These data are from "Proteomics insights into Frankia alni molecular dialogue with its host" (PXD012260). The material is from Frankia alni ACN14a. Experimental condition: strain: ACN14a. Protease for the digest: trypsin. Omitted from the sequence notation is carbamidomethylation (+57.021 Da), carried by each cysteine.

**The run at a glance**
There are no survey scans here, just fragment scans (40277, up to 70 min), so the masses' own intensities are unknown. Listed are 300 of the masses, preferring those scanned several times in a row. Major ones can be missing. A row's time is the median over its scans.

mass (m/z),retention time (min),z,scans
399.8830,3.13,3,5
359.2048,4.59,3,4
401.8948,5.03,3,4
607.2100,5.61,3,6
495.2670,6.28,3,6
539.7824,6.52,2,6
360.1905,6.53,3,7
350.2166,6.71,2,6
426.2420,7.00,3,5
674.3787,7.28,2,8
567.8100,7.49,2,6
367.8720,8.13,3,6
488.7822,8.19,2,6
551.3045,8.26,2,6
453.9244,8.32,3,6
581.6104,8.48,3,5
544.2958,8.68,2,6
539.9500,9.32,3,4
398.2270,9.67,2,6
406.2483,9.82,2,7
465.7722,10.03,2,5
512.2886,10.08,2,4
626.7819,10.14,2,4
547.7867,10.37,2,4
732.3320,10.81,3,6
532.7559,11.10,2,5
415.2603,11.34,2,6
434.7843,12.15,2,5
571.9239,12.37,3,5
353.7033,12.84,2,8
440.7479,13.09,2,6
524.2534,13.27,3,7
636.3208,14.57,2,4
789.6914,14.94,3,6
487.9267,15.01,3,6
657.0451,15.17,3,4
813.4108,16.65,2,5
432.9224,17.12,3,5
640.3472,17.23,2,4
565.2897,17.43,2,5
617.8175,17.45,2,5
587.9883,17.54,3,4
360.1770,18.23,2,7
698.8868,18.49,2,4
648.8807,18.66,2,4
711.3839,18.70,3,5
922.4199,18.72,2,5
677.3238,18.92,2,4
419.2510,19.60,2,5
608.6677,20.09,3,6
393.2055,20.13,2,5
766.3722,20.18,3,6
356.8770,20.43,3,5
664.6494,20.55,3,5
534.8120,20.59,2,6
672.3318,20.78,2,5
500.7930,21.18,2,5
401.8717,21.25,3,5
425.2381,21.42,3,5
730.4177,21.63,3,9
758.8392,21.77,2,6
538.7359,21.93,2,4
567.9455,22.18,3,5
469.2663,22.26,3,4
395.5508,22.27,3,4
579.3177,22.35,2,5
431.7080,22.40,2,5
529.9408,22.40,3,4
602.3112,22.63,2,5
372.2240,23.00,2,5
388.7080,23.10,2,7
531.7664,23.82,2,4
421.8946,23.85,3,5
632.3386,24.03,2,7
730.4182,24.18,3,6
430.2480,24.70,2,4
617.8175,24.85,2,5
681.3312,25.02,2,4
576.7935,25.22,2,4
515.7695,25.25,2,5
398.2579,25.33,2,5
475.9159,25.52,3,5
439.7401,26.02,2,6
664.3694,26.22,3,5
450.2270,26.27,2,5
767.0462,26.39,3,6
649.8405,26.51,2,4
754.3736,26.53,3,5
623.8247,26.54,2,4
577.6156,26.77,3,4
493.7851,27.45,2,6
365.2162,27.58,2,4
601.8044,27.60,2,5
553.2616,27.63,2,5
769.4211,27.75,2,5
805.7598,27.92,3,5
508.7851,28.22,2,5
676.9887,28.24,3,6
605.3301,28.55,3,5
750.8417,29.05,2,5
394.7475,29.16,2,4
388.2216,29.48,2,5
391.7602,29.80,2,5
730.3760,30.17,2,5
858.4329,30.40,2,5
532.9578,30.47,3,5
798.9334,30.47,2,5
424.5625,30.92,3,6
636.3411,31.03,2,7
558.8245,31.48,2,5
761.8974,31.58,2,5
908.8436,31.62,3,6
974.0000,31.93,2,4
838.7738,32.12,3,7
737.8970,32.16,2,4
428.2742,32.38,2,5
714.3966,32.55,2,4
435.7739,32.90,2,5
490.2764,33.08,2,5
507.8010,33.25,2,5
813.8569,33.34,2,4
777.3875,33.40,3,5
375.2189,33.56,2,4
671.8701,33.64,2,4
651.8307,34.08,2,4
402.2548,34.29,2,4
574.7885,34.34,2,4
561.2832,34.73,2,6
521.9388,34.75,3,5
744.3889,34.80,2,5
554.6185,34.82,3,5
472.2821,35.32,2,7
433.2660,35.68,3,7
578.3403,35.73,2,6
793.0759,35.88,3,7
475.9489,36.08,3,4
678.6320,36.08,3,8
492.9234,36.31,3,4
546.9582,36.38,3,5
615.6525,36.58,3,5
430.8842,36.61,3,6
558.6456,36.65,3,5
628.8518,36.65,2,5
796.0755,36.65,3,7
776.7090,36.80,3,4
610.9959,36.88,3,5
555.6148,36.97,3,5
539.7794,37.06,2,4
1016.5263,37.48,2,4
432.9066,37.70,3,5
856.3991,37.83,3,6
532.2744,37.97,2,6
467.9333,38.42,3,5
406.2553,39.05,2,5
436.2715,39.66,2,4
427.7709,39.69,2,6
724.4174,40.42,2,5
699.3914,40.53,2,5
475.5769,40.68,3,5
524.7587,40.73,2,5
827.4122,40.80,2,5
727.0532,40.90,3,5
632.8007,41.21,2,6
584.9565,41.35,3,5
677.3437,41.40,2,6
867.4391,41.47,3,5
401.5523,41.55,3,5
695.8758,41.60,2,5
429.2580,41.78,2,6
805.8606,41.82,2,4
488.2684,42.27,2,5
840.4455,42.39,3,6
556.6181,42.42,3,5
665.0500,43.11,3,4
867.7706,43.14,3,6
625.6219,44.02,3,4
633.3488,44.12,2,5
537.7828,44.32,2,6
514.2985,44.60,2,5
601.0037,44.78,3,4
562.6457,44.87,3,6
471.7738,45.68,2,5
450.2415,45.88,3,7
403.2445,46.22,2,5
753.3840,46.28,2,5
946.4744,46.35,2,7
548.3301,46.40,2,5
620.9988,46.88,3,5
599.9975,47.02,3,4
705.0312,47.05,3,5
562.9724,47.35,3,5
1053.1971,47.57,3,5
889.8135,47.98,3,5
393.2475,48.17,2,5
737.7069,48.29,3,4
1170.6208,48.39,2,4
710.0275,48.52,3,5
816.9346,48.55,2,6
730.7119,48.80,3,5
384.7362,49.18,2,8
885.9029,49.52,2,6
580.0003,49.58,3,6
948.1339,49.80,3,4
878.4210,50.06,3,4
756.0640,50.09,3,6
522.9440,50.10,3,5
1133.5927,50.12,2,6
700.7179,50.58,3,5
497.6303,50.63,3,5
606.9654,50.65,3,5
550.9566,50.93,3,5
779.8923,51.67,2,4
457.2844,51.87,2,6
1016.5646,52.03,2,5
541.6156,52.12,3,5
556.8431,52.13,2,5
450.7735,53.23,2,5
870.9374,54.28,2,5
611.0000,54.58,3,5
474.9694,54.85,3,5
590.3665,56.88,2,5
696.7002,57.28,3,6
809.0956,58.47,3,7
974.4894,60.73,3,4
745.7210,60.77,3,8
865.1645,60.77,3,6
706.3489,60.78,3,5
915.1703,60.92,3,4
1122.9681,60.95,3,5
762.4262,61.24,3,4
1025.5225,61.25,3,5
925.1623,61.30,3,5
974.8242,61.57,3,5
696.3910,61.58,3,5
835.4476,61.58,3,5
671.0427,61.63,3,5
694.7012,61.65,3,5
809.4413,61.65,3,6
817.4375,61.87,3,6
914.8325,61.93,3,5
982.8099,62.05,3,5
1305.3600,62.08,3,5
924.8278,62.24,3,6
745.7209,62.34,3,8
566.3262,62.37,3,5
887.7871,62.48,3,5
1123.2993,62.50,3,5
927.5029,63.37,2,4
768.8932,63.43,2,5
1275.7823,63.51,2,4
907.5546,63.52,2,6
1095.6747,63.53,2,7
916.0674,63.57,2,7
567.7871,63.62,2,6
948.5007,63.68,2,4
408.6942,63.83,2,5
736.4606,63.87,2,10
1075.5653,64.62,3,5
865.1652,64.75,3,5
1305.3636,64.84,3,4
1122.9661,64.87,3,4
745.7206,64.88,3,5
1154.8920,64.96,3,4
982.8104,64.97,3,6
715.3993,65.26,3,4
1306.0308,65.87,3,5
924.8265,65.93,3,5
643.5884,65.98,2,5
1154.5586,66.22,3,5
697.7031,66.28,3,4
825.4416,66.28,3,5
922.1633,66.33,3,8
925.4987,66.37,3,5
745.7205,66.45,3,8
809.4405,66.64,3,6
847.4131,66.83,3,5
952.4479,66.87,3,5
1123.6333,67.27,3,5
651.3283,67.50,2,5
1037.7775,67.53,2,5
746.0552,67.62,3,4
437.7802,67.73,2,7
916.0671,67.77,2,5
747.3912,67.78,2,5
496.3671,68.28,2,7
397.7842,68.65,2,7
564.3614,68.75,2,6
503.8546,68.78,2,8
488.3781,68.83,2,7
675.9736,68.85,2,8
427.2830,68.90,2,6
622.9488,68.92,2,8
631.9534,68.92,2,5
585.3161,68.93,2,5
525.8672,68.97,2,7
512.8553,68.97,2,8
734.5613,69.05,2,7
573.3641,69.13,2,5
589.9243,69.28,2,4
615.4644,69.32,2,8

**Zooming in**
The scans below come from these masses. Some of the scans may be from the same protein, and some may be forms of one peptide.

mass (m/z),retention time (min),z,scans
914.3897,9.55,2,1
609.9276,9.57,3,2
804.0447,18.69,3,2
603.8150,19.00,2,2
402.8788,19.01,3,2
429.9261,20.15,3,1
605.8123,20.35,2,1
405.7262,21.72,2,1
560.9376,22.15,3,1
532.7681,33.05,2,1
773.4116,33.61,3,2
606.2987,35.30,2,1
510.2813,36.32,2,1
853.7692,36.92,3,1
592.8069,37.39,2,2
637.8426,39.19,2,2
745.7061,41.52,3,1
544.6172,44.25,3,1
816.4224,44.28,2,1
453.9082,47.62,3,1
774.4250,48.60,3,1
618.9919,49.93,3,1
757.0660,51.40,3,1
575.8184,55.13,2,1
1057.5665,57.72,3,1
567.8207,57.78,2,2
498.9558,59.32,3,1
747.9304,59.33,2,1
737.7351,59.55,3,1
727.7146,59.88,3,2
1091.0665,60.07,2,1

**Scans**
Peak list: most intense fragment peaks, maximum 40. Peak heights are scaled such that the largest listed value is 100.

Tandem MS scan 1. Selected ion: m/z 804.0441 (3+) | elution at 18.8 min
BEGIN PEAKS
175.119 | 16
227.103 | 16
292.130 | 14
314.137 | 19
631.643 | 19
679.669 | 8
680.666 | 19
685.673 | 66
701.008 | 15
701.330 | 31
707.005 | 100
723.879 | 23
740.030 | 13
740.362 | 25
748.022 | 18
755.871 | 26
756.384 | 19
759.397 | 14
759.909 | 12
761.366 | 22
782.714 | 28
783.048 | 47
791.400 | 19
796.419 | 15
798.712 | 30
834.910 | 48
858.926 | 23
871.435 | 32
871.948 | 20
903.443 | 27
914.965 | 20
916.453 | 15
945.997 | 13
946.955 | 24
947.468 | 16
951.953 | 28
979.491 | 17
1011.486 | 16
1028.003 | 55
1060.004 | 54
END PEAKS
Assigned peaks: {"y1": 175.119, "b3": 292.130, "internal PES": 314.137, "y19^3": 707.005, "y13-CH4SO^2": 723.879, "y13^2": 755.871, "y14-CH4SO^2": 759.397, "prec-CH4SO^3": 782.714, "prec-CH4SO^3 13C": 783.048, "y14^2": 791.400, "y15^2": 834.910, "y16-CH4SO^2": 871.435, "y16^2": 903.443, "y17^2": 946.955, "y18^2": 1011.486, "y19-CH4SO^2": 1028.003, "y19^2": 1060.004}
Candidate sequences:
1. GAYPESHSAPIHERDM(ox)AEVAAR | 90%
Source protein: Hydroxylase (FRAAL4824, Q0RGC3)

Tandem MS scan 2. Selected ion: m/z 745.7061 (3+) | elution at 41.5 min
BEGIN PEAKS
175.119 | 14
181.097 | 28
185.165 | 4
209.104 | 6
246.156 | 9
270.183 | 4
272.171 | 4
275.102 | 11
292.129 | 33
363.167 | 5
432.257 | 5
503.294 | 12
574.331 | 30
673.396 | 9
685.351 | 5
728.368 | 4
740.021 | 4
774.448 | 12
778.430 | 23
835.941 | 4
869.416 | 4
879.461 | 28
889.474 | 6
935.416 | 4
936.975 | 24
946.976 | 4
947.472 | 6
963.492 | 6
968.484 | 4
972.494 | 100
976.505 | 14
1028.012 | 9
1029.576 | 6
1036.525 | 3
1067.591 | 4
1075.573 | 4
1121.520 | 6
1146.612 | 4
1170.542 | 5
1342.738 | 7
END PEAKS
Assigned peaks: {"y1": 175.119, "internal VAV": 270.183, "b2-NH3": 275.102, "b2": 292.129, "b3": 363.167, "y4": 432.257, "y5": 503.294, "y6": 574.331, "y7": 673.396, "y8": 774.448, "y16^2": 778.430, "y17^2": 835.941, "y18^2": 879.461, "y9": 889.474, "y19^2": 936.975, "y20-H2O^2": 963.492, "y20^2": 972.494, "y10": 976.505, "y21-NH3^2": 1028.012, "y21^2": 1036.525, "y11": 1075.573, "y12": 1146.612, "y14": 1342.738}
Candidate sequences:
1. YQADSDGRPVAVSDTVAAVTGR | 99%
Source protein: Hydroxylase (FRAAL4824, Q0RGC3)

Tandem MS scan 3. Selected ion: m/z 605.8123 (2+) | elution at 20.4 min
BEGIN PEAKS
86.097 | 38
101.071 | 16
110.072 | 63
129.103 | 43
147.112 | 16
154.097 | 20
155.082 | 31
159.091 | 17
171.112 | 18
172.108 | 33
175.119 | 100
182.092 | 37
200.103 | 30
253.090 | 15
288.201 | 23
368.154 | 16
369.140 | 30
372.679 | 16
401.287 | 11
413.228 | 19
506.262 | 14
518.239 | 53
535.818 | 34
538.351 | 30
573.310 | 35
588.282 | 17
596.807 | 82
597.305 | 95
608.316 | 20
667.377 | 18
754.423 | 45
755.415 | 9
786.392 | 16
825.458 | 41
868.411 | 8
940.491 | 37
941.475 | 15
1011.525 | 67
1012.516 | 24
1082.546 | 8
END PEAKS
Assigned peaks: {"immonium L/I": 86.097, "a1": 101.071, "immonium H": 110.072, "a2": 172.108, "y1": 175.119, "b2-H2O": 182.092, "b2": 200.103, "y2": 288.201, "b4-H2O": 368.154, "b4-NH3": 369.140, "y3": 401.287, "y7^2": 413.228, "y9^2": 506.262, "y4": 538.351, "prec-H2O^2": 596.807, "prec-NH3^2": 597.305, "y5": 667.377, "y6": 754.423, "y7": 825.458, "y8": 940.491, "y9": 1011.525, "y10": 1082.546}
Candidate sequences:
1. QAADASEHLIR | 99%
Source protein: Uncharacterized protein (FRAAL0642, Q0RSY8)

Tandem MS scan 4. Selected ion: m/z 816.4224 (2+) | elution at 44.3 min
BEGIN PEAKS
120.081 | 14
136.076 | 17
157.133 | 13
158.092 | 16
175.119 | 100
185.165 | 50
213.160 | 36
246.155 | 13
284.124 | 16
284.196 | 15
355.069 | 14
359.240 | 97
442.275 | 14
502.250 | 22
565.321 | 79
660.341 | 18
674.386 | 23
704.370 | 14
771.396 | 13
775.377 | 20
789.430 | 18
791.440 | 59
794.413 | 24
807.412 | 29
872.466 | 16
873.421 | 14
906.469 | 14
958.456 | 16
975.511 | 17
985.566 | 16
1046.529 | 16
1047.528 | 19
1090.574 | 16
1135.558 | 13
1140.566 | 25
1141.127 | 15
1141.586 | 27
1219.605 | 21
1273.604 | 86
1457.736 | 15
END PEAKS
Assigned peaks: {"y1-NH3": 158.092, "y1": 175.119, "y2": 246.155, "y3": 359.240, "y10^2": 565.321, "y6": 674.386, "y7-H2O": 771.396, "prec-H2O^2": 807.412, "b10": 958.456, "b12-H2O": 1140.566, "b13": 1273.604, "b15": 1457.736}
Candidate sequences:
1. SGTAADALRDTVDLAR | 90%
Source protein: FMN-dependent alkanal monooxygenase (FRAAL4095, Q0RID3)

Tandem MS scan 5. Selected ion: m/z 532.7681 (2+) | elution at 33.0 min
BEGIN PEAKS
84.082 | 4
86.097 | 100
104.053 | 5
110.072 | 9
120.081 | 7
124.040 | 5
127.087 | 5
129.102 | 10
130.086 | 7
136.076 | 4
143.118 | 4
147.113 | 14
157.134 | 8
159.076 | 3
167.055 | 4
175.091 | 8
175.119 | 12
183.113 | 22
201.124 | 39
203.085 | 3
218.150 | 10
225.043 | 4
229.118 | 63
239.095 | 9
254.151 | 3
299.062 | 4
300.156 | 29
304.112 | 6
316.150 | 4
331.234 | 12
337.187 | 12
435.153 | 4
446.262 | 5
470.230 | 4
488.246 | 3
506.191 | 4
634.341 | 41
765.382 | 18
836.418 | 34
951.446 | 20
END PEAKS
Assigned peaks: {"immonium K-NH3": 84.082, "immonium L/I": 86.097, "immonium M": 104.053, "y1-H2O": 129.102, "y1-NH3": 130.086, "y1": 147.113, "internal AM-CO": 175.091, "a2": 201.124, "internal AM": 203.085, "y2": 218.150, "b2": 229.118, "b3": 300.156, "internal TSD": 304.112, "internal SDL": 316.150, "y3": 331.234, "internal MTSD": 435.153, "y4": 446.262, "y6": 634.341, "y7": 765.382, "y8": 836.418, "y9": 951.446}
Candidate sequences:
1. LDAMTSDLAK | 99%
Source protein: Anthranilate synthase component 1 (trpE, Q0RFX6)

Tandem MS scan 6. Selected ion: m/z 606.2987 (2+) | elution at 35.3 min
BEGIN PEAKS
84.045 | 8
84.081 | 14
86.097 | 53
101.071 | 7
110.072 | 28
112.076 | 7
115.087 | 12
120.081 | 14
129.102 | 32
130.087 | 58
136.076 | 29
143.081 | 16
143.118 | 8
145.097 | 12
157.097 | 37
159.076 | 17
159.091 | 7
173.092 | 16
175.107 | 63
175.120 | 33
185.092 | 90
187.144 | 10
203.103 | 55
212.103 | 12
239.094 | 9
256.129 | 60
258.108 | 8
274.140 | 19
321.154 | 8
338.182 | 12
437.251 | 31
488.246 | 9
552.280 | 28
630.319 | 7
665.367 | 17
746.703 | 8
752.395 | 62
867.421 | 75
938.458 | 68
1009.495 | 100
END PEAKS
Assigned peaks: {"immonium L/I": 86.097, "internal AA-CO": 115.087, "immonium Y": 136.076, "internal AA": 143.081, "internal TA-CO": 145.097, "internal TA": 173.092, "a2": 175.107, "y1": 175.120, "b2-H2O": 185.092, "b2": 203.103, "b3-H2O": 256.129, "internal AAD": 258.108, "b3": 274.140, "y2-NH3": 321.154, "y2": 338.182, "y3": 437.251, "y4": 552.280, "y5": 665.367, "y6": 752.395, "y7": 867.421, "y8": 938.458, "y9": 1009.495}
Candidate sequences:
1. TTAADSLDVYR | 99%
Source protein: Anthranilate synthase component 1 (trpE, Q0RFX6)

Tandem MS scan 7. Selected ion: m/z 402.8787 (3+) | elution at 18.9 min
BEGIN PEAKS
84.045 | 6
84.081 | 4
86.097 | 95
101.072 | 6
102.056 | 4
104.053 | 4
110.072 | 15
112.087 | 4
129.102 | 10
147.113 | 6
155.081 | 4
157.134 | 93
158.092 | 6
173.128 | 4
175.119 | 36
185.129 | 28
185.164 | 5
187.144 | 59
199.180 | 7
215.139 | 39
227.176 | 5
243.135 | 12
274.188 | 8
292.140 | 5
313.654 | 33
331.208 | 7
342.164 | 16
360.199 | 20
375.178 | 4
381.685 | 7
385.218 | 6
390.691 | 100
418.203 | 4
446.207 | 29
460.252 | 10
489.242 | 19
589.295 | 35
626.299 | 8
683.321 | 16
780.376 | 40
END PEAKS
Assigned peaks: {"immonium E-H2O": 84.045, "immonium L/I": 86.097, "immonium Q": 101.072, "immonium E": 102.056, "immonium H": 110.072, "immonium R-NH3": 112.087, "internal PG": 155.081, "a2": 157.134, "y1-NH3": 158.092, "y1": 175.119, "b2": 185.129, "internal LL-CO": 199.180, "internal LE-CO": 215.139, "internal LL": 227.176, "internal LE": 243.135, "internal PGH": 292.140, "y5^2": 313.654, "y6^2": 342.164, "y3": 360.199, "y7-H2O^2": 381.685, "y7^2": 390.691, "y8-H2O^2": 446.207, "y4": 489.242, "y5": 626.299, "y6": 683.321, "y7": 780.376}
Candidate sequences:
1. ALLEPGHEGQR | 99%
Source protein: Hydroxylase (FRAAL4824, Q0RGC3)

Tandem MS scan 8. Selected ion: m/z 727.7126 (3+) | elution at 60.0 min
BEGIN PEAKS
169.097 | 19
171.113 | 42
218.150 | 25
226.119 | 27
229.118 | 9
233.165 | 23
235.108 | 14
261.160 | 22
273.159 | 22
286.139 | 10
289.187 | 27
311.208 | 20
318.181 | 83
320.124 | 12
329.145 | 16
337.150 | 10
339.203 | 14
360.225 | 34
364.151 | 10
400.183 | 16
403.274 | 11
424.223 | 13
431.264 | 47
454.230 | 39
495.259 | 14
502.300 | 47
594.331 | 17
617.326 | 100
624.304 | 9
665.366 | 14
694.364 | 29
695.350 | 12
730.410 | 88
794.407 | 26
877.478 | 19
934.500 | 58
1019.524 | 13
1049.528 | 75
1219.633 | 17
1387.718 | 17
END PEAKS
Assigned peaks: {"internal PA": 169.097, "b2": 171.113, "y2": 218.150, "internal PAG": 226.119, "internal ID": 229.118, "internal FL-CO": 233.165, "internal YA": 235.108, "internal FL": 261.160, "internal GID": 286.139, "y3": 289.187, "b3": 318.181, "internal DGF": 320.124, "internal DAAA": 329.145, "internal PAGI": 339.203, "y4": 360.225, "internal YAE": 364.151, "internal FLY": 424.223, "b4": 431.264, "internal PAGID": 454.230, "internal FLYA": 495.259, "y6": 502.300, "b5": 594.331, "y7": 617.326, "b6": 665.366, "y15^2": 694.364, "y8": 730.410, "b7": 794.407, "y9": 877.478, "y10": 934.500, "b10": 1019.524, "y11": 1049.528, "y13": 1219.633, "y15": 1387.718}
Candidate sequences:
1. AVFLYAEPAGIDGFLDAAAAAK | 99%
Source protein: Hydroxylase (FRAAL4824, Q0RGC3)

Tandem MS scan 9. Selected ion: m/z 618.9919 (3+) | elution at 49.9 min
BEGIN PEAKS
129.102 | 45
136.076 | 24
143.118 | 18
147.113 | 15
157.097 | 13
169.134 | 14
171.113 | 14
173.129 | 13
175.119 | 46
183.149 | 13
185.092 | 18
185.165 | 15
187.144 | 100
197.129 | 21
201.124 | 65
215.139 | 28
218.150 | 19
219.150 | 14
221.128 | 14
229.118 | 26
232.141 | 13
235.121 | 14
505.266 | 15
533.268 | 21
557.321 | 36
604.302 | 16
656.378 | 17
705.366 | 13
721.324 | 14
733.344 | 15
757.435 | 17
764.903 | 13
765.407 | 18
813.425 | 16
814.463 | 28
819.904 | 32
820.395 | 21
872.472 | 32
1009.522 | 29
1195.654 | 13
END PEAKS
Assigned peaks: {"y1": 175.119, "a2": 201.124, "b2": 229.118, "y8^2": 505.266, "y4": 557.321, "y6": 757.435, "y13^2": 764.903, "y13^2 13C": 765.407, "y14^2": 813.425, "y7": 872.472, "y8": 1009.522}
Candidate sequences:
1. VEPSFVSVHDTVPVWR selected as M+1 | 99%
Source protein: FMN-dependent alkanal monooxygenase (FRAAL4095, Q0RID3)

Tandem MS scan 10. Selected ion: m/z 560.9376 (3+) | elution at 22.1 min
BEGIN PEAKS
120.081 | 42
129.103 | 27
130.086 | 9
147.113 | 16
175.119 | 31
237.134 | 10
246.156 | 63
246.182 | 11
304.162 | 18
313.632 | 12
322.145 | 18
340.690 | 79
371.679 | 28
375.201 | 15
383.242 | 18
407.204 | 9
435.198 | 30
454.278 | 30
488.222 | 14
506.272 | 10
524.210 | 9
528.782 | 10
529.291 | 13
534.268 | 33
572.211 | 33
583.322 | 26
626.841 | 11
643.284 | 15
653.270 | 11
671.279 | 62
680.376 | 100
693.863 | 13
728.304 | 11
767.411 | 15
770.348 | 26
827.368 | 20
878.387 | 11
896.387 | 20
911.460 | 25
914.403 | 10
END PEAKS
Assigned peaks: {"immonium F": 120.081, "y1-H2O": 129.103, "y1-NH3": 130.086, "y1": 147.113, "internal HV": 237.134, "y2": 246.182, "y6^2": 340.690, "y7-H2O^2": 375.201, "y3": 383.242, "internal PEAH": 435.198, "y4": 454.278, "internal PEAHV": 534.268, "b5": 572.211, "y5": 583.322, "a6": 643.284, "b6-H2O": 653.270, "b6": 671.279, "y6": 680.376, "y7": 767.411, "b7": 770.348, "b8": 827.368, "b9-H2O": 896.387, "y9": 911.460, "b9": 914.403}
Candidate sequences:
1. FGDHDVVGSSPEAHVK | 99%
Source protein: Anthranilate synthase component 1 (trpE, Q0RFX6)

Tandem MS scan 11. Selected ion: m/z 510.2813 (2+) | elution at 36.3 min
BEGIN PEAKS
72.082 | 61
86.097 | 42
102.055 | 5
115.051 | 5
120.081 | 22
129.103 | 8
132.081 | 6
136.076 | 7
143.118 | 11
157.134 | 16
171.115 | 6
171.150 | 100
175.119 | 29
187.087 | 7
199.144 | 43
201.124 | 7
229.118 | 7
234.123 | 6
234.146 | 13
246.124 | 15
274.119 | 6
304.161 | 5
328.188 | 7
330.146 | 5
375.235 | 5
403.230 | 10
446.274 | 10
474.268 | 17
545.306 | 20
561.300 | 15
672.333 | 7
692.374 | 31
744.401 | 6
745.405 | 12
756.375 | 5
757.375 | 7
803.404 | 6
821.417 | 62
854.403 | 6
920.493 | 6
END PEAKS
Assigned peaks: {"immonium V": 72.082, "immonium E": 102.055, "immonium F": 120.081, "internal AV-CO": 143.118, "internal AV": 171.115, "a2": 171.150, "y1": 175.119, "b2": 199.144, "internal VE-CO": 201.124, "internal VE": 229.118, "y2": 304.161, "b3": 328.188, "y3": 403.230, "y4": 474.268, "y5": 545.306, "y6": 692.374, "y7-H2O": 803.404, "y7": 821.417, "y8": 920.493}
Candidate sequences:
1. VVEFAAVER | 99%
Source protein: Anthranilate synthase component 1 (trpE, Q0RFX6)
Another precursor seems to contribute: ALDREPDGLDALSR, 3+, precursor 509.93. Ions: y3 375.235, y4 446.274, y5 561.300, b8 854.403

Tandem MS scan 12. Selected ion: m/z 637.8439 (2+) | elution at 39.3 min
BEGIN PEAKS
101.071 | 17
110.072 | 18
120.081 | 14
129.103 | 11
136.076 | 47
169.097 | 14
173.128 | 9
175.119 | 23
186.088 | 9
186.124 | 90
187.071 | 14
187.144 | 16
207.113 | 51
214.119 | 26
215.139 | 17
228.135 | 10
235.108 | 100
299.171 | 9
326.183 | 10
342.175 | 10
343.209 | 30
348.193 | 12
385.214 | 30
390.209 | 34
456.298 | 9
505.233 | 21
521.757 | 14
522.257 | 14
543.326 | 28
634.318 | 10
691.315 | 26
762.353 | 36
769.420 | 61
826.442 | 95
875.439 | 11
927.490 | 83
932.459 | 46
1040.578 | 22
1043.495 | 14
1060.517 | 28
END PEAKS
Assigned peaks: {"immonium Y": 136.076, "internal PA": 169.097, "y1": 175.119, "internal LT-CO": 187.144, "a2": 207.113, "internal LT": 215.139, "b2": 235.108, "y3-NH3": 326.183, "y3": 343.209, "b3": 348.193, "y7^2": 385.214, "y4": 456.298, "y5": 543.326, "y7": 769.420, "y8": 826.442, "y9": 927.490, "y10": 1040.578}
Candidate sequences:
1. YALTGPESLPAR | 99%
Source protein: Hydroxylase (FRAAL4824, Q0RGC3)

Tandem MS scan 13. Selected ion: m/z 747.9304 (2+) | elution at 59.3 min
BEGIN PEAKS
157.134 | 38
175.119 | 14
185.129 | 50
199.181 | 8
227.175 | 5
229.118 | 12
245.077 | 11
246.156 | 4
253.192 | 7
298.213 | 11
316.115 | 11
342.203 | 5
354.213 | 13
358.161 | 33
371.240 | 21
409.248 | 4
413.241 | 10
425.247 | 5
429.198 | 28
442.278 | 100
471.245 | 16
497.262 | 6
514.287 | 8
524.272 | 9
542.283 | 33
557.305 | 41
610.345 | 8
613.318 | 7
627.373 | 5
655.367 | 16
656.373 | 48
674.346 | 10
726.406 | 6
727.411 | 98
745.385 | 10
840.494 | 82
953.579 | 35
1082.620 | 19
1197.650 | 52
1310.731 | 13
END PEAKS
Assigned peaks: {"a2": 157.134, "y1": 175.119, "b2": 185.129, "internal LI-CO": 199.181, "internal LI": 227.175, "internal ID": 229.118, "internal DE": 245.077, "b3": 298.213, "internal LID": 342.203, "y3-NH3": 354.213, "internal IDE": 358.161, "y3": 371.240, "b4": 413.241, "y4-NH3": 425.247, "y4": 442.278, "internal LIDE": 471.245, "a5": 514.287, "b5-H2O": 524.272, "b5": 542.283, "y5": 557.305, "a6": 627.373, "b6": 655.367, "y6": 656.373, "y7": 727.411, "y8": 840.494, "y9": 953.579, "y10": 1082.620, "y11": 1197.650, "y12": 1310.731}
Candidate sequences:
1. ALIDELLAVDAPVR | 99%
Source protein: Hydroxylase (FRAAL4824, Q0RGC3)

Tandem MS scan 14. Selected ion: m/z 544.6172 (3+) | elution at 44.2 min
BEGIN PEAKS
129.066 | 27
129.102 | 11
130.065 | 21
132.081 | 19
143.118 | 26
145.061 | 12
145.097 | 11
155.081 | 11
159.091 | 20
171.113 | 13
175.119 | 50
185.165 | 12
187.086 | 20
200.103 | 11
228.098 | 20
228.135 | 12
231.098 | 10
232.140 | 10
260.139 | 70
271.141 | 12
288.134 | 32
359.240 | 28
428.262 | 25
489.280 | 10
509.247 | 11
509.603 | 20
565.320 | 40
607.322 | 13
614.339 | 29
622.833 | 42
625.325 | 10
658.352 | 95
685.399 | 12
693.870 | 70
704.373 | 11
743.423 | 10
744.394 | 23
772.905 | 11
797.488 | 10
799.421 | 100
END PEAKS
The same neutral mass as scan 4, at another charge and at about the same time. Recurring here: scan 4's y1, y3 and y10^2.
Assigned peaks: {"b2": 145.061, "y1": 175.119, "b3-H2O": 228.098, "y3": 359.240, "y10^2": 565.320, "y11^2": 622.833, "y12^2": 658.352, "y13^2": 693.870, "y14^2": 744.394, "y15^2": 772.905}
Candidate sequences:
1. SGTAADALRDTVDLAR | 99%
Source protein: FMN-dependent alkanal monooxygenase (FRAAL4095, Q0RID3)

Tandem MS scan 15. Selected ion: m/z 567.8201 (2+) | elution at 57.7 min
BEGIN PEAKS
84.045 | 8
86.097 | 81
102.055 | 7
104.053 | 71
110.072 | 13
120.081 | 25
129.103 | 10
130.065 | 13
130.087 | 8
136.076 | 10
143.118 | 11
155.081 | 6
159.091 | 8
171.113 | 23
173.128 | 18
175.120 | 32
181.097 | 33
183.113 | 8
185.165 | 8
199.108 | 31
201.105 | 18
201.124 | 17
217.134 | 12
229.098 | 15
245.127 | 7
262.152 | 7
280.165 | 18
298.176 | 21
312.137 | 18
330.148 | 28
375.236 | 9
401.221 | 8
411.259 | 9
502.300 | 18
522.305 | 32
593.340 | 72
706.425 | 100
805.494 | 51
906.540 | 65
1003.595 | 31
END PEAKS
Assigned peaks: {"immonium L/I": 86.097, "immonium M": 104.053, "immonium F": 120.081, "internal PT-CO": 171.113, "internal TV-CO": 173.128, "y1": 175.120, "internal PT-H2O": 181.097, "internal TV-H2O": 183.113, "internal PT": 199.108, "a2": 201.105, "internal TV": 201.124, "b2": 229.098, "y2-NH3": 245.127, "y2": 262.152, "internal PTV-H2O": 280.165, "internal PTV": 298.176, "b3-H2O": 312.137, "b3": 330.148, "y3": 375.236, "internal PTVL": 411.259, "y9^2": 502.300, "y4": 522.305, "y5": 593.340, "y6": 706.425, "y7": 805.494, "y8": 906.540, "y9": 1003.595}
Candidate sequences:
1. MPTVLAFLSR | 99%
Source protein: BD-FAE-like domain-containing protein (FRAAL4242, Q0RHY9)

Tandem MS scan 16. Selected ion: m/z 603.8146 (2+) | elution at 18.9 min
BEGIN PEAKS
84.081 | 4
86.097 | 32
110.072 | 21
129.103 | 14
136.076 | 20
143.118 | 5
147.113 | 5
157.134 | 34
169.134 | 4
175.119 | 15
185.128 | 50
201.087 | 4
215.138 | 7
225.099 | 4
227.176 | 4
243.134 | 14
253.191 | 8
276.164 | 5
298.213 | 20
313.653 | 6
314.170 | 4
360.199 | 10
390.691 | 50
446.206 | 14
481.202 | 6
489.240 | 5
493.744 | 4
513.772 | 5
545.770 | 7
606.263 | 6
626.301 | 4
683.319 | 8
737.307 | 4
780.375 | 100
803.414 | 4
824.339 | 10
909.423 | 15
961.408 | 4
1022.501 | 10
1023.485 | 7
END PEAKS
The same neutral mass as scan 7, at another charge and at about the same time. Shared peaks include that scan's y1, y3, y4, y5, y5^2, y6, y7 and y7^2.
Assigned peaks: {"immonium L/I": 86.097, "immonium H": 110.072, "a2": 157.134, "y1": 175.119, "b2": 185.128, "internal LE-CO": 215.138, "internal LL": 227.176, "internal LE": 243.134, "b3": 298.213, "y5^2": 313.653, "y3": 360.199, "y7^2": 390.691, "y8-H2O^2": 446.206, "y4": 489.240, "internal PGHEGQ": 606.263, "y5": 626.301, "y6": 683.319, "y7": 780.375, "y8": 909.423, "y9": 1022.501}
Candidate sequences:
1. ALLEPGHEGQR | 99%
Source protein: Hydroxylase (FRAAL4824, Q0RGC3)

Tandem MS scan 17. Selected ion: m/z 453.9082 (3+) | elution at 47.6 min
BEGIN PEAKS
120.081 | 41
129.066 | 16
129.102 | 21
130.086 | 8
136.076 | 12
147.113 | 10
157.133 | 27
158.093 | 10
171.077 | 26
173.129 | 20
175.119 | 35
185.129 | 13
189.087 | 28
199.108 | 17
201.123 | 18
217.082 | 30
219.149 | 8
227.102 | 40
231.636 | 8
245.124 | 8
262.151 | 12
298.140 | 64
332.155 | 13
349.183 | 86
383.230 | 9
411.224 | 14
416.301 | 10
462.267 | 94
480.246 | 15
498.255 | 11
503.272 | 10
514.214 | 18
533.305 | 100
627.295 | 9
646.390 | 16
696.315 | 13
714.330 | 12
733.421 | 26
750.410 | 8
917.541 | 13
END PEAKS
Assigned peaks: {"internal AL-CO": 157.133, "y1-NH3": 158.093, "internal LS-CO": 173.129, "y1": 175.119, "internal AL": 185.129, "a2": 189.087, "internal PE-CO": 199.108, "internal LS": 201.123, "b2": 217.082, "internal PE": 227.102, "y4^2": 231.636, "y2-NH3": 245.124, "y2": 262.151, "internal PEA": 298.140, "y3-NH3": 332.155, "y3": 349.183, "internal PEAL": 411.224, "y4": 462.267, "internal PEALS": 498.255, "b5": 514.214, "y5": 533.305, "b6": 627.295, "y6": 646.390, "b7-H2O": 696.315, "b7": 714.330, "y7": 733.421, "y9": 917.541}
Candidate sequences:
1. TDPEALSLAISSR | 99%
Source protein: Activator of Hsp90 ATPase homologue 1/2-like C-terminal domain-containing protein (FRAAL3029, Q0RLD2)

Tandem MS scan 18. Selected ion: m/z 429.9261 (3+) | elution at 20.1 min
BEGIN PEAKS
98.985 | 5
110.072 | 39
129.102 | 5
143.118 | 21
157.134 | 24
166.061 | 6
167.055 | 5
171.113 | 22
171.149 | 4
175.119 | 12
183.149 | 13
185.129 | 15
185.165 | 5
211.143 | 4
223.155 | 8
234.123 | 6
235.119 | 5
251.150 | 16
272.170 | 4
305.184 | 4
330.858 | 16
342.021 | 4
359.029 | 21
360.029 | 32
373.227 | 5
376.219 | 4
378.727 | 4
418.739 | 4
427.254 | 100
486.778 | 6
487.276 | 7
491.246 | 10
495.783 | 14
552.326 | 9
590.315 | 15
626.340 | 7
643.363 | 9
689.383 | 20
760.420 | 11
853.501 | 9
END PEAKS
Assigned peaks: {"immonium H": 110.072, "a2": 157.134, "y1": 175.119, "internal PI-CO": 183.149, "b2": 185.129, "internal PI": 211.143, "internal LH-CO": 223.155, "internal HP": 235.119, "internal LH": 251.150, "y2": 272.170, "y9^3": 330.858, "y7^2": 378.727, "y8-NH3^2": 418.739, "y8^2": 427.254, "y9-H2O^2": 486.778, "y9-H2O^2 13C": 487.276, "y9^2": 495.783, "y10^2": 552.326, "y6-NH3": 626.340, "y6": 643.363, "y8": 853.501}
Candidate sequences:
1. ALLHPIAGSRPR | 99%
Source protein: Anthranilate synthase component 1 (trpE, Q0RFX6)
Another precursor seems to contribute: VAVVDATGK, 2+, precursor 430.25. Ions: b2 171.113, y3 305.184, y4 376.219, y5 491.246, y6 590.315, y7 689.383, y8 760.420

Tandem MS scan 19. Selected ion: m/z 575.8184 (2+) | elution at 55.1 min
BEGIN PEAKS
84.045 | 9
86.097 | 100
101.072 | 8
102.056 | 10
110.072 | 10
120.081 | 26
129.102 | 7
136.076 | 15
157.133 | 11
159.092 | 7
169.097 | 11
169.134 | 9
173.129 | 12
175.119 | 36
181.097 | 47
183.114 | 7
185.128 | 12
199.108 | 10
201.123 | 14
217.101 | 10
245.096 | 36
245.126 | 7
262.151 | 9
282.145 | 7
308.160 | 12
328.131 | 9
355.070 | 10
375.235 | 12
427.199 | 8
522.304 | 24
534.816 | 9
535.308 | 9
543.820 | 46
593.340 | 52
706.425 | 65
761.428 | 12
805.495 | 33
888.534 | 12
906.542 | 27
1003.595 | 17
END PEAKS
Compared with scan 15, this peptide measures about 16.00 Da heavier. Shared peaks include scan 15's y2, y3, y4, y5, y6, y7, y8 and y9. Shifted by that mass: scan 15's b2 to 245.096.
Assigned peaks: {"immonium L/I": 86.097, "immonium F": 120.081, "internal LA-CO": 157.133, "internal TV-CO": 173.129, "y1": 175.119, "b2-CH4SO": 181.097, "internal TV-H2O": 183.114, "internal LA": 185.128, "internal PT": 199.108, "internal TV": 201.123, "a2": 217.101, "b2": 245.096, "y2-NH3": 245.126, "y2": 262.151, "b3-CH4SO": 282.145, "b3-H2O": 328.131, "y3": 375.235, "b4-H2O": 427.199, "y4": 522.304, "prec-CH4SO^2": 543.820, "y5": 593.340, "y6": 706.425, "y7": 805.495, "y8-H2O": 888.534, "y8": 906.542, "y9": 1003.595}
Candidate sequences:
1. M(ox)PTVLAFLSR | 99%
Source protein: BD-FAE-like domain-containing protein (FRAAL4242, Q0RHY9)

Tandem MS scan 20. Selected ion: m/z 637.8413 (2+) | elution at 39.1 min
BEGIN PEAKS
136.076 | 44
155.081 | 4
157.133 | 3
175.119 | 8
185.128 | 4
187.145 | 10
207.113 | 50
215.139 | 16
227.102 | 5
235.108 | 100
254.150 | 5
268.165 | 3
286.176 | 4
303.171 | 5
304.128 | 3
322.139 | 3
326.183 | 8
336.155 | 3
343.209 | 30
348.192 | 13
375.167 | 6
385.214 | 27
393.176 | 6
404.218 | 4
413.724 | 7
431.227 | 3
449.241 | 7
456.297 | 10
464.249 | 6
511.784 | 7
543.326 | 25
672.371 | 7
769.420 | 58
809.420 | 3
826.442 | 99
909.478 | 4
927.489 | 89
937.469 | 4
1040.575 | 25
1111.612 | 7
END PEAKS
The same precursor as scan 12 and at about the same time. Shared peaks include scan 12's y3, y4, y5, y7, y7^2, y8, y9 and y10.
Assigned peaks: {"immonium Y": 136.076, "internal GP": 155.081, "internal AL-CO": 157.133, "y1": 175.119, "internal AL": 185.128, "internal LT-CO": 187.145, "a2": 207.113, "internal LT": 215.139, "internal PE": 227.102, "b2": 235.108, "internal ALT-H2O": 268.165, "internal ALT": 286.176, "y3-NH3": 326.183, "y3": 343.209, "b3": 348.192, "y7^2": 385.214, "y8^2": 413.724, "b4-H2O": 431.227, "b4": 449.241, "y4": 456.297, "y9^2": 464.249, "y10-H2O^2": 511.784, "y5": 543.326, "y6": 672.371, "y7": 769.420, "y8-NH3": 809.420, "y8": 826.442, "y9-H2O": 909.478, "y9": 927.489, "y10": 1040.575, "y11": 1111.612}
Candidate sequences:
1. YALTGPESLPAR | 99%
Source protein: Hydroxylase (FRAAL4824, Q0RGC3)

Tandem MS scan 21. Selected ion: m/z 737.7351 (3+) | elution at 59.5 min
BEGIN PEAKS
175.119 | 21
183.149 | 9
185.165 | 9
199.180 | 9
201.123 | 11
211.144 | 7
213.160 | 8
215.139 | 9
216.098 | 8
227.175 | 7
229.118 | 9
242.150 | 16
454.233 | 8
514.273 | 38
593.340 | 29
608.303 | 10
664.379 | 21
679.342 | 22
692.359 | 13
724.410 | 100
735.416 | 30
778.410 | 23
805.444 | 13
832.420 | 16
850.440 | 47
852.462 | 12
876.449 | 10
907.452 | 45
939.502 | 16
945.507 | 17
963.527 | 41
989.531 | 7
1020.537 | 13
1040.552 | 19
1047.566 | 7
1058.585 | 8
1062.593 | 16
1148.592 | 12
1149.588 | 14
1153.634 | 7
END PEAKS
Assigned peaks: {"y1": 175.119, "internal VL-CO": 185.165, "a2": 201.123, "internal VL": 213.160, "internal LT": 215.139, "b2": 229.118, "internal LQ": 242.150, "b8^2": 454.233, "y5": 593.340, "b5": 608.303, "y6": 664.379, "b6": 679.342, "y7": 735.416, "b7": 778.410, "y8": 850.440, "b8": 907.452, "y9": 963.527, "b9": 1020.537, "y10": 1062.593, "b10": 1148.592, "b10 13C": 1149.588}
Candidate sequences:
1. EVHELAVELQVLDAAGFLTR selected as M+1 | 98%
Source protein: Uncharacterized protein (FRAAL0642, Q0RSY8)

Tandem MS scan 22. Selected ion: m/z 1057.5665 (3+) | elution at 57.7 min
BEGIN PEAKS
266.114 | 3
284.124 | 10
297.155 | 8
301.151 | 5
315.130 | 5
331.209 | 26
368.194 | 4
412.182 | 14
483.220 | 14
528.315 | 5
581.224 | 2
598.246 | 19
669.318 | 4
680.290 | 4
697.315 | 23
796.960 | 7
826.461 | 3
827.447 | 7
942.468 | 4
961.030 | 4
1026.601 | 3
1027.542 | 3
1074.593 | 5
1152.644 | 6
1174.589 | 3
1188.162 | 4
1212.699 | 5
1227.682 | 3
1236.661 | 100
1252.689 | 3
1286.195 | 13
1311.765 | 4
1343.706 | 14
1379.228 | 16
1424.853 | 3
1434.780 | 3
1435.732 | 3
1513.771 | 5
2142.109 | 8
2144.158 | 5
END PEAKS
Assigned peaks: {"b3-H2O": 266.114, "b3": 284.124, "internal PAQ": 297.155, "internal QAD": 315.130, "y3": 331.209, "internal PAQA": 368.194, "b4": 412.182, "b5": 483.220, "b6-NH3": 581.224, "b6": 598.246, "a7": 669.318, "b7-NH3": 680.290, "b7": 697.315, "y15^2": 796.960, "y19^2": 961.030, "y10": 1026.601, "y21^2": 1074.593, "y23^2": 1152.644, "y24^2": 1188.162, "y25-H2O^2": 1227.682, "y12": 1252.689}
Candidate sequences:
1. DPAQADVPAGVQVAAADLARPESIPAVLDGVR selected as M+2 | 90%
Source protein: Hydroxylase (FRAAL4824, Q0RGC3)

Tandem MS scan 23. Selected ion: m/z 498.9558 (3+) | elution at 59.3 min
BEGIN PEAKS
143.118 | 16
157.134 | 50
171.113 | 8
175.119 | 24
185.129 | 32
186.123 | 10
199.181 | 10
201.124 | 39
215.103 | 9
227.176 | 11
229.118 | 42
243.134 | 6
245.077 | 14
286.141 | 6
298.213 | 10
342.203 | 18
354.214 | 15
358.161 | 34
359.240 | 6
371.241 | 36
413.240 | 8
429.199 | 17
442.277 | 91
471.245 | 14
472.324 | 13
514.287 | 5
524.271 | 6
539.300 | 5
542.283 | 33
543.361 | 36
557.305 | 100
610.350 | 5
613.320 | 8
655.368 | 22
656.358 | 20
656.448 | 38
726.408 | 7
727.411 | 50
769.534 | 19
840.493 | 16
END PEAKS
The same neutral mass as scan 13, at another charge and at about the same time. Recurring here: scan 13's b5, b6, y1, y3, y4, y5, y7 and y8.
Assigned peaks: {"internal AV-CO": 143.118, "a2": 157.134, "internal AV": 171.113, "y1": 175.119, "b2": 185.129, "y3^2": 186.123, "internal LI-CO": 199.181, "internal VD": 215.103, "internal LI": 227.176, "internal EL": 243.134, "internal DE": 245.077, "internal AVD": 286.141, "b3": 298.213, "y3-NH3": 354.214, "internal IDE": 358.161, "y3": 371.241, "b4": 413.240, "y4": 442.277, "internal LIDE": 471.245, "a5": 514.287, "b5-H2O": 524.271, "y5-H2O": 539.300, "b5": 542.283, "y5": 557.305, "b6": 655.368, "y7": 727.411, "y8": 840.493}
Candidate sequences:
1. ALIDELLAVDAPVR | 99%
Source protein: Hydroxylase (FRAAL4824, Q0RGC3)
Another precursor seems to contribute: DLILAIIAR, 2+, precursor 499.32. Ions: b2 229.118, b3 342.203, y3 359.240, y4 472.324, y5 543.361, y6 656.448, y7 769.534

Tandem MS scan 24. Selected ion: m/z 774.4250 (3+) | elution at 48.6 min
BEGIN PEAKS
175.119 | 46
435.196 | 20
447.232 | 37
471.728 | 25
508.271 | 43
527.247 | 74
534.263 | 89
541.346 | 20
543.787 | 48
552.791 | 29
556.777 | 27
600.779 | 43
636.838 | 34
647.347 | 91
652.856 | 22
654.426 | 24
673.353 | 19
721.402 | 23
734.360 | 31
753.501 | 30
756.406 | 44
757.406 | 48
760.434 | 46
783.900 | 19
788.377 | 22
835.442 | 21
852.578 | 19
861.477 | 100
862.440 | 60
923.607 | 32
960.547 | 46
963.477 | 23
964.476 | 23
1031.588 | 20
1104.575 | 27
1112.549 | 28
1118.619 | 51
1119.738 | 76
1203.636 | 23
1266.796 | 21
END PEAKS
Assigned peaks: {"y4": 447.232, "b11-H2O^2": 508.271, "y5": 534.263, "b12-H2O^2": 543.787, "b12^2": 552.791, "b14-H2O^2": 636.838, "y6": 647.347, "b7": 721.402, "y7": 760.434, "b9": 835.442, "y8": 861.477, "y9": 960.547, "y10": 1031.588, "b12": 1104.575, "y11": 1118.619, "b13": 1203.636}
Candidate sequences:
1. TALAHNIGGPTAVSAVTILSSQRG | 90%
Source protein: Acetyl-CoA acetyltransferase (FRAAL3517, Q0RK00)
Another precursor seems to contribute: YRDPQQHQFPVAVVLVVPAR, 3+, precursor 773.76. Ions: y1 175.119, b3 435.196, y5 541.346, y6 654.426, y7 753.501, y9 923.607, y12 1266.796

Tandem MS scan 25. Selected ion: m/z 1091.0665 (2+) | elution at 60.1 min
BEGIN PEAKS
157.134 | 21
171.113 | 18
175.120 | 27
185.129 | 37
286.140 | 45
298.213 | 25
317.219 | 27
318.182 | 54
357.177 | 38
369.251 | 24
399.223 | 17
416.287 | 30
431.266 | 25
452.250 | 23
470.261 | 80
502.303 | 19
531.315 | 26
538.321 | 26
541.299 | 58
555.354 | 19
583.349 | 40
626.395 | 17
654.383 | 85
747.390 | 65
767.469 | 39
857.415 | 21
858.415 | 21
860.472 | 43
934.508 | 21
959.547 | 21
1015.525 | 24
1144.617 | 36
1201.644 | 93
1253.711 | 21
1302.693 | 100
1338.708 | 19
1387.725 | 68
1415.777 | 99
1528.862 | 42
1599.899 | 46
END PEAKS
Same neutral mass as scan 8, at another charge and at about the same time. Shared peaks include scan 8's b2, b3, b4, y6, y10 and y15.
Assigned peaks: {"b2": 171.113, "internal GID": 286.140, "b3": 318.182, "internal AGID": 357.177, "b4": 431.266, "y6": 502.303, "y10": 934.508, "y12-H2O": 1144.617, "y15": 1387.725}
Candidate sequences:
1. AVFLYAEPAGIDGFLDAAAAAK | 90%
Source protein: Hydroxylase (FRAAL4824, Q0RGC3)
Another precursor seems to contribute: AILGDIAILTGGQVISEDVGLK, 2+, precursor 1091.62. Ions: b2 185.129, b3 298.213, y3 317.219, y4 416.287, b5 470.261, y5 531.315, b6 583.349, b7 654.383, y7 747.390, b8 767.469, y8 860.472, y9 959.547, y12 1201.644, y13 1302.693, y14 1415.777, y15 1528.862, y16 1599.899

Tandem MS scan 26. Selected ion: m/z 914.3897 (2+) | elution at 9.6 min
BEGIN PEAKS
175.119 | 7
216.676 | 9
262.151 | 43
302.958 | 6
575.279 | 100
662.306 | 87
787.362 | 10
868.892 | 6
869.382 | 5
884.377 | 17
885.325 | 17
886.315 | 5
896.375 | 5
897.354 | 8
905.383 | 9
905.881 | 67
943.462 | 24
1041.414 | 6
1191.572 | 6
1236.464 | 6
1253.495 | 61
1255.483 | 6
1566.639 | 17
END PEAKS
Assigned peaks: {"y1": 175.119, "y2": 262.151, "y5": 575.279, "y12^2": 662.306, "y7": 787.362, "b9": 885.325, "prec-H2O^2": 905.383, "prec-NH3^2": 905.881, "y8": 943.462, "b10": 1041.414, "b12-NH3": 1236.464, "b12": 1253.495, "b15": 1566.639}
Candidate sequences:
1. CAASDAGHDRPDSPESR | 90%
Source protein: BD-FAE-like domain-containing protein (FRAAL4242, Q0RHY9)

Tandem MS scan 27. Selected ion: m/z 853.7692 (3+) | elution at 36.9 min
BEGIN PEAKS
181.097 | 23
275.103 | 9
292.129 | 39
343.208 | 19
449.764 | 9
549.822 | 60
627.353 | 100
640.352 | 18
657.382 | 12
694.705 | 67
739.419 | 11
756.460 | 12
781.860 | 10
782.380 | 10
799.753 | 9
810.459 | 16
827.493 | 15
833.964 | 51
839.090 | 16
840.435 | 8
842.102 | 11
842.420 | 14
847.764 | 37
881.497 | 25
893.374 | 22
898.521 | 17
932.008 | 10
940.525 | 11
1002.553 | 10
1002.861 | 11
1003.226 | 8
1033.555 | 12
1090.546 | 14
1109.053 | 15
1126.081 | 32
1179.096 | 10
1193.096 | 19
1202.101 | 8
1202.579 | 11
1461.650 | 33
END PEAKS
Compared with scan 2, the neutral mass is about 324.19 Da heavier. The peaks in common include that scan's b2. Moved by the same mass, divided by the ion's charge: scan 2's y5 to 827.493 (y8 here), y6 to 898.521 (y9 here), y16^2 to 940.525 (y19^2 here).
Assigned peaks: {"b2-NH3": 275.103, "b2": 292.129, "y3": 343.208, "y9^2": 449.764, "y11^2": 549.822, "y6-NH3": 640.352, "y6": 657.382, "y7-NH3": 739.419, "b15^2": 781.860, "y8-NH3": 810.459, "y8": 827.493, "y17^2": 833.964, "prec-H2O^3": 847.764, "y9-NH3": 881.497, "b8": 893.374, "y9": 898.521, "y19-NH3^2": 932.008, "y19^2": 940.525, "y22-NH3^2": 1090.546, "b22^2": 1109.053, "y23-NH3^2": 1126.081, "b24^2": 1193.096, "b14": 1461.650}
Candidate sequences:
1. YQADSDGRPVAVSDTVAAVTGRPAR | 90%
Source protein: Hydroxylase (FRAAL4824, Q0RGC3)

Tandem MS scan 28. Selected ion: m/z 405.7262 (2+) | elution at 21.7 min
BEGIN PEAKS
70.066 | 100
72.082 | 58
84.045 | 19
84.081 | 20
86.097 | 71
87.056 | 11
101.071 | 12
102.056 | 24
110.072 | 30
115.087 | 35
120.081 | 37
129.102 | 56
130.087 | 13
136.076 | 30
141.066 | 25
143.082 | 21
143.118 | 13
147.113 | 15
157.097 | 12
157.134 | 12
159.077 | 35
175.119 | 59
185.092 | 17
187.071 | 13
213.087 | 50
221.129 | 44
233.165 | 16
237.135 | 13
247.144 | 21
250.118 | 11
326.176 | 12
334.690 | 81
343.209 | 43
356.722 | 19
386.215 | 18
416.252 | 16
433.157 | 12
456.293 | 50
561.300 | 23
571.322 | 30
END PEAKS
Assigned peaks: {"immonium P": 70.066, "immonium L/I": 86.097, "a2": 115.087, "b2": 143.082, "y1": 175.119, "internal PD-CO": 185.092, "internal PD": 213.087, "y6^2": 334.690, "y3": 343.209, "y4": 456.293, "y5": 571.322}
Candidate sequences:
1. AAPDLPAR | 99%
Source protein: ABC transporter ATP-binding protein (FRAAL2212, Q0RNM5)

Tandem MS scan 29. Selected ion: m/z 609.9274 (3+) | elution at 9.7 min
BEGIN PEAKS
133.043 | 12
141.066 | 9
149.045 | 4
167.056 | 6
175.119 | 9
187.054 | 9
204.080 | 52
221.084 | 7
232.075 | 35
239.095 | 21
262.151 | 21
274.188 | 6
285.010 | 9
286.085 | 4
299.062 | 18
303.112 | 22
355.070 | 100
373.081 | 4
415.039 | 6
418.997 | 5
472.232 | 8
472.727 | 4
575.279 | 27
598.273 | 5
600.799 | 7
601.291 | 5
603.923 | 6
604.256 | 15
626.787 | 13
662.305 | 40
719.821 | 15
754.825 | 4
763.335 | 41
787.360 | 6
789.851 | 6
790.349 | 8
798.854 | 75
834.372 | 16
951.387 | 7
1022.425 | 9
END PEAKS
Same neutral mass as scan 26, in a different charge state and at about the same time. Recurring here: scan 26's y1, y2, y5, y7 and y12^2.
Assigned peaks: {"a1": 133.043, "y1": 175.119, "a2": 204.080, "b2": 232.075, "y2": 262.151, "b3": 303.112, "y8^2": 472.232, "y5": 575.279, "y10^2": 598.273, "prec-H2O^3": 603.923, "prec-NH3^3": 604.256, "y11^2": 626.787, "y12^2": 662.305, "y13^2": 719.821, "y14-NH3^2": 754.825, "y14^2": 763.335, "y7": 787.360, "y15-H2O^2": 789.851, "y15-H2O^2 13C": 790.349, "y15^2": 798.854, "y16^2": 834.372}
Candidate sequences:
1. CAASDAGHDRPDSPESR | 99%
Source protein: BD-FAE-like domain-containing protein (FRAAL4242, Q0RHY9)

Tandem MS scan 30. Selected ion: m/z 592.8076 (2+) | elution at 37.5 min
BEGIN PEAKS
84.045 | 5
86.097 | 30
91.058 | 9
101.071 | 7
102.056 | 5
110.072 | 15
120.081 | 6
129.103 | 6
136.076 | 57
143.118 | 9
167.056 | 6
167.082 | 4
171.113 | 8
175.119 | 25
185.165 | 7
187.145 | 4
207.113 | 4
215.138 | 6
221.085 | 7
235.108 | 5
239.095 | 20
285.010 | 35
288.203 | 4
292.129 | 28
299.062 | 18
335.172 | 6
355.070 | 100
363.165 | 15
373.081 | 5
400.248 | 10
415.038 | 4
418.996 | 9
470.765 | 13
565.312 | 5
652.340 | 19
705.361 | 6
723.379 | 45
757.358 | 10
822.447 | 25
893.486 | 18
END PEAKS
Assigned peaks: {"immonium L/I": 86.097, "a2": 101.071, "immonium Y": 136.076, "internal AV-CO": 143.118, "internal AV": 171.113, "y1": 175.119, "internal YA-CO": 207.113, "internal YA": 235.108, "b3": 292.129, "a4": 335.172, "b4": 363.165, "y4": 565.312, "y5": 652.340, "y6-H2O": 705.361, "y6": 723.379, "y7": 822.447, "y8": 893.486}
Candidate sequences:
1. AGYAVASLNYR | 99%
Source protein: BD-FAE-like domain-containing protein (FRAAL4242, Q0RHY9)

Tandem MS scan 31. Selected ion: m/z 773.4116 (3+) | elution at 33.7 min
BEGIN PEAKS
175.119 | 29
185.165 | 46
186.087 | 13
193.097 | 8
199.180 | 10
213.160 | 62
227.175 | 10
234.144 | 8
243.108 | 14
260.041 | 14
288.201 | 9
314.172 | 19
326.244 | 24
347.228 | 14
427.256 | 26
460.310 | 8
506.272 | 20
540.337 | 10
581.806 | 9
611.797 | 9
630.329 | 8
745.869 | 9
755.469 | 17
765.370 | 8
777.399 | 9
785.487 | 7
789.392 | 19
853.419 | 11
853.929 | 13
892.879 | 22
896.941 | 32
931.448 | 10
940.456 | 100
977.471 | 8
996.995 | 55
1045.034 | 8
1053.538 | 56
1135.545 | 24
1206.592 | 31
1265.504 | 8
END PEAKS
Assigned peaks: {"y1": 175.119, "a2": 185.165, "internal LL-CO": 199.180, "b2": 213.160, "internal LL": 227.175, "b3": 326.244, "y10^2": 581.806, "y13^2": 745.869, "y7-NH3": 777.399, "y14^2": 789.392, "y15^2": 853.419, "y16^2": 896.941, "y17-H2O^2": 931.448, "y17^2": 940.456, "y18^2": 996.995, "y19-NH3^2": 1045.034, "y19^2": 1053.538}
Candidate sequences:
1. IVLLSSQSAQEPDRSNPIAHR | 90%
Source protein: Hydroxylase (FRAAL4824, Q0RGC3)

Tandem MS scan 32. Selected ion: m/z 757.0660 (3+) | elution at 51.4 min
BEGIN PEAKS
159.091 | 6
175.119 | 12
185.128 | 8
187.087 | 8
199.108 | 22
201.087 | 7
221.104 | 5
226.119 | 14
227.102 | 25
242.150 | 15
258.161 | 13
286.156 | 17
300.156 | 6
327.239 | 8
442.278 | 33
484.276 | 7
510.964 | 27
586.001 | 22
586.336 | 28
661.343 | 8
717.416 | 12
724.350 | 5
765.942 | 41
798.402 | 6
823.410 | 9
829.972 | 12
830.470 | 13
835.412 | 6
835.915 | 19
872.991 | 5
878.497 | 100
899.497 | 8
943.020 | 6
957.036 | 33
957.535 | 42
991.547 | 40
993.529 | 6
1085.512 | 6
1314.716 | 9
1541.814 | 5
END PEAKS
Assigned peaks: {"immonium W": 159.091, "y1": 175.119, "y6": 661.343, "y7": 798.402, "y15-H2O^2": 835.915, "y10": 1085.512}
Candidate sequences:
1. KLAGGPGTFLLESAEHGGVWSR | 60%
Source protein: Anthranilate synthase component 1 (trpE, Q0RFX6), if the peptide is right

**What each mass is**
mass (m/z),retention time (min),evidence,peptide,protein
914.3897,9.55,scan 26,CAASDAGHDRPDSPESR,BD-FAE-like domain-containing protein (Q0RHY9)
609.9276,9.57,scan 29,CAASDAGHDRPDSPESR,BD-FAE-like domain-containing protein (Q0RHY9)
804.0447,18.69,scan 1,GAYPESHSAPIHERDM(ox)AEVAAR,Hydroxylase (Q0RGC3)
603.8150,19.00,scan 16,ALLEPGHEGQR,Hydroxylase (Q0RGC3)
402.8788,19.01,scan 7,ALLEPGHEGQR,Hydroxylase (Q0RGC3)
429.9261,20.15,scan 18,ALLHPIAGSRPR,trpE
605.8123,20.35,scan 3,QAADASEHLIR,Uncharacterized protein (Q0RSY8)
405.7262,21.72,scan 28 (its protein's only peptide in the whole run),AAPDLPAR,ABC transporter ATP-binding protein (Q0RNM5) (rests on one peptide)
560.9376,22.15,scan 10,FGDHDVVGSSPEAHVK,trpE
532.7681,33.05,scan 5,LDAMTSDLAK,trpE
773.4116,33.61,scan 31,IVLLSSQSAQEPDRSNPIAHR,Hydroxylase (Q0RGC3)
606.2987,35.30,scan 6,TTAADSLDVYR,trpE
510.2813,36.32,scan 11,VVEFAAVER,trpE
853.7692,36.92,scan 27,YQADSDGRPVAVSDTVAAVTGRPAR,Hydroxylase (Q0RGC3)
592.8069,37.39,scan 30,AGYAVASLNYR,BD-FAE-like domain-containing protein (Q0RHY9)
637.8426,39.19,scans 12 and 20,YALTGPESLPAR,Hydroxylase (Q0RGC3)
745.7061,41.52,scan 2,YQADSDGRPVAVSDTVAAVTGR,Hydroxylase (Q0RGC3)
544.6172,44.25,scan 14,SGTAADALRDTVDLAR,FMN-dependent alkanal monooxygenase (Q0RID3)
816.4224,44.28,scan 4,SGTAADALRDTVDLAR,FMN-dependent alkanal monooxygenase (Q0RID3)
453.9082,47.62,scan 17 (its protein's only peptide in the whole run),TDPEALSLAISSR,Activator of Hsp90 ATPase homologue 1/2-like C-terminal domain-containing protein (Q0RLD2) (rests on one peptide)
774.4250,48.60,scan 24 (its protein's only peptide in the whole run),TALAHNIGGPTAVSAVTILSSQRG,Acetyl-CoA acetyltransferase (Q0RK00) (rests on one peptide)
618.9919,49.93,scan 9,VEPSFVSVHDTVPVWR selected as M+1,FMN-dependent alkanal monooxygenase (Q0RID3)
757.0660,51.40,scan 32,KLAGGPGTFLLESAEHGGVWSR (uncertain),"trpE, if the peptide is right"
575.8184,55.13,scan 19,M(ox)PTVLAFLSR,BD-FAE-like domain-containing protein (Q0RHY9)
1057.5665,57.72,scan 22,DPAQADVPAGVQVAAADLARPESIPAVLDGVR selected as M+2,Hydroxylase (Q0RGC3)
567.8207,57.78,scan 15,MPTVLAFLSR,BD-FAE-like domain-containing protein (Q0RHY9)
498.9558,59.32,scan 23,ALIDELLAVDAPVR,Hydroxylase (Q0RGC3)
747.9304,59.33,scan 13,ALIDELLAVDAPVR,Hydroxylase (Q0RGC3)
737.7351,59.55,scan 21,EVHELAVELQVLDAAGFLTR selected as M+1,Uncharacterized protein (Q0RSY8)
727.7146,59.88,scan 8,AVFLYAEPAGIDGFLDAAAAAK,Hydroxylase (Q0RGC3)
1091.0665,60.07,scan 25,AVFLYAEPAGIDGFLDAAAAAK,Hydroxylase (Q0RGC3)

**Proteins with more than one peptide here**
- Scans 1, 2, 7, 8, 12, 13, 16, 20, 22, 23, 25, 27 and 31: 9 peptides of Hydroxylase (FRAAL4824, Q0RGC3). These scans cover residues 11-24, 29-82, 86-106, 148-192 and 239-263 of its 280 residues.
- Scans 3 and 21: 2 peptides of Uncharacterized protein (FRAAL0642, Q0RSY8). These scans cover residues 44-54 and 103-122 of its 127 residues.
- Scans 4, 9 and 14: 2 peptides of FMN-dependent alkanal monooxygenase (FRAAL4095, Q0RID3). These scans cover residues 2-33 of its 330 residues.
- Scans 5, 6, 10, 11 and 18: 5 peptides of Anthranilate synthase component 1 (trpE, Q0RFX6). These scans cover residues 207-216, 272-282, 298-313, 319-330 and 376-384 of its 512 residues. Scan 32 may belong here too.
- Scans 15, 19, 26, 29 and 30: 3 peptides of BD-FAE-like domain-containing protein (FRAAL4242, Q0RHY9). These scans cover residues 129-139, 237-253 and 334-343 of its 347 residues.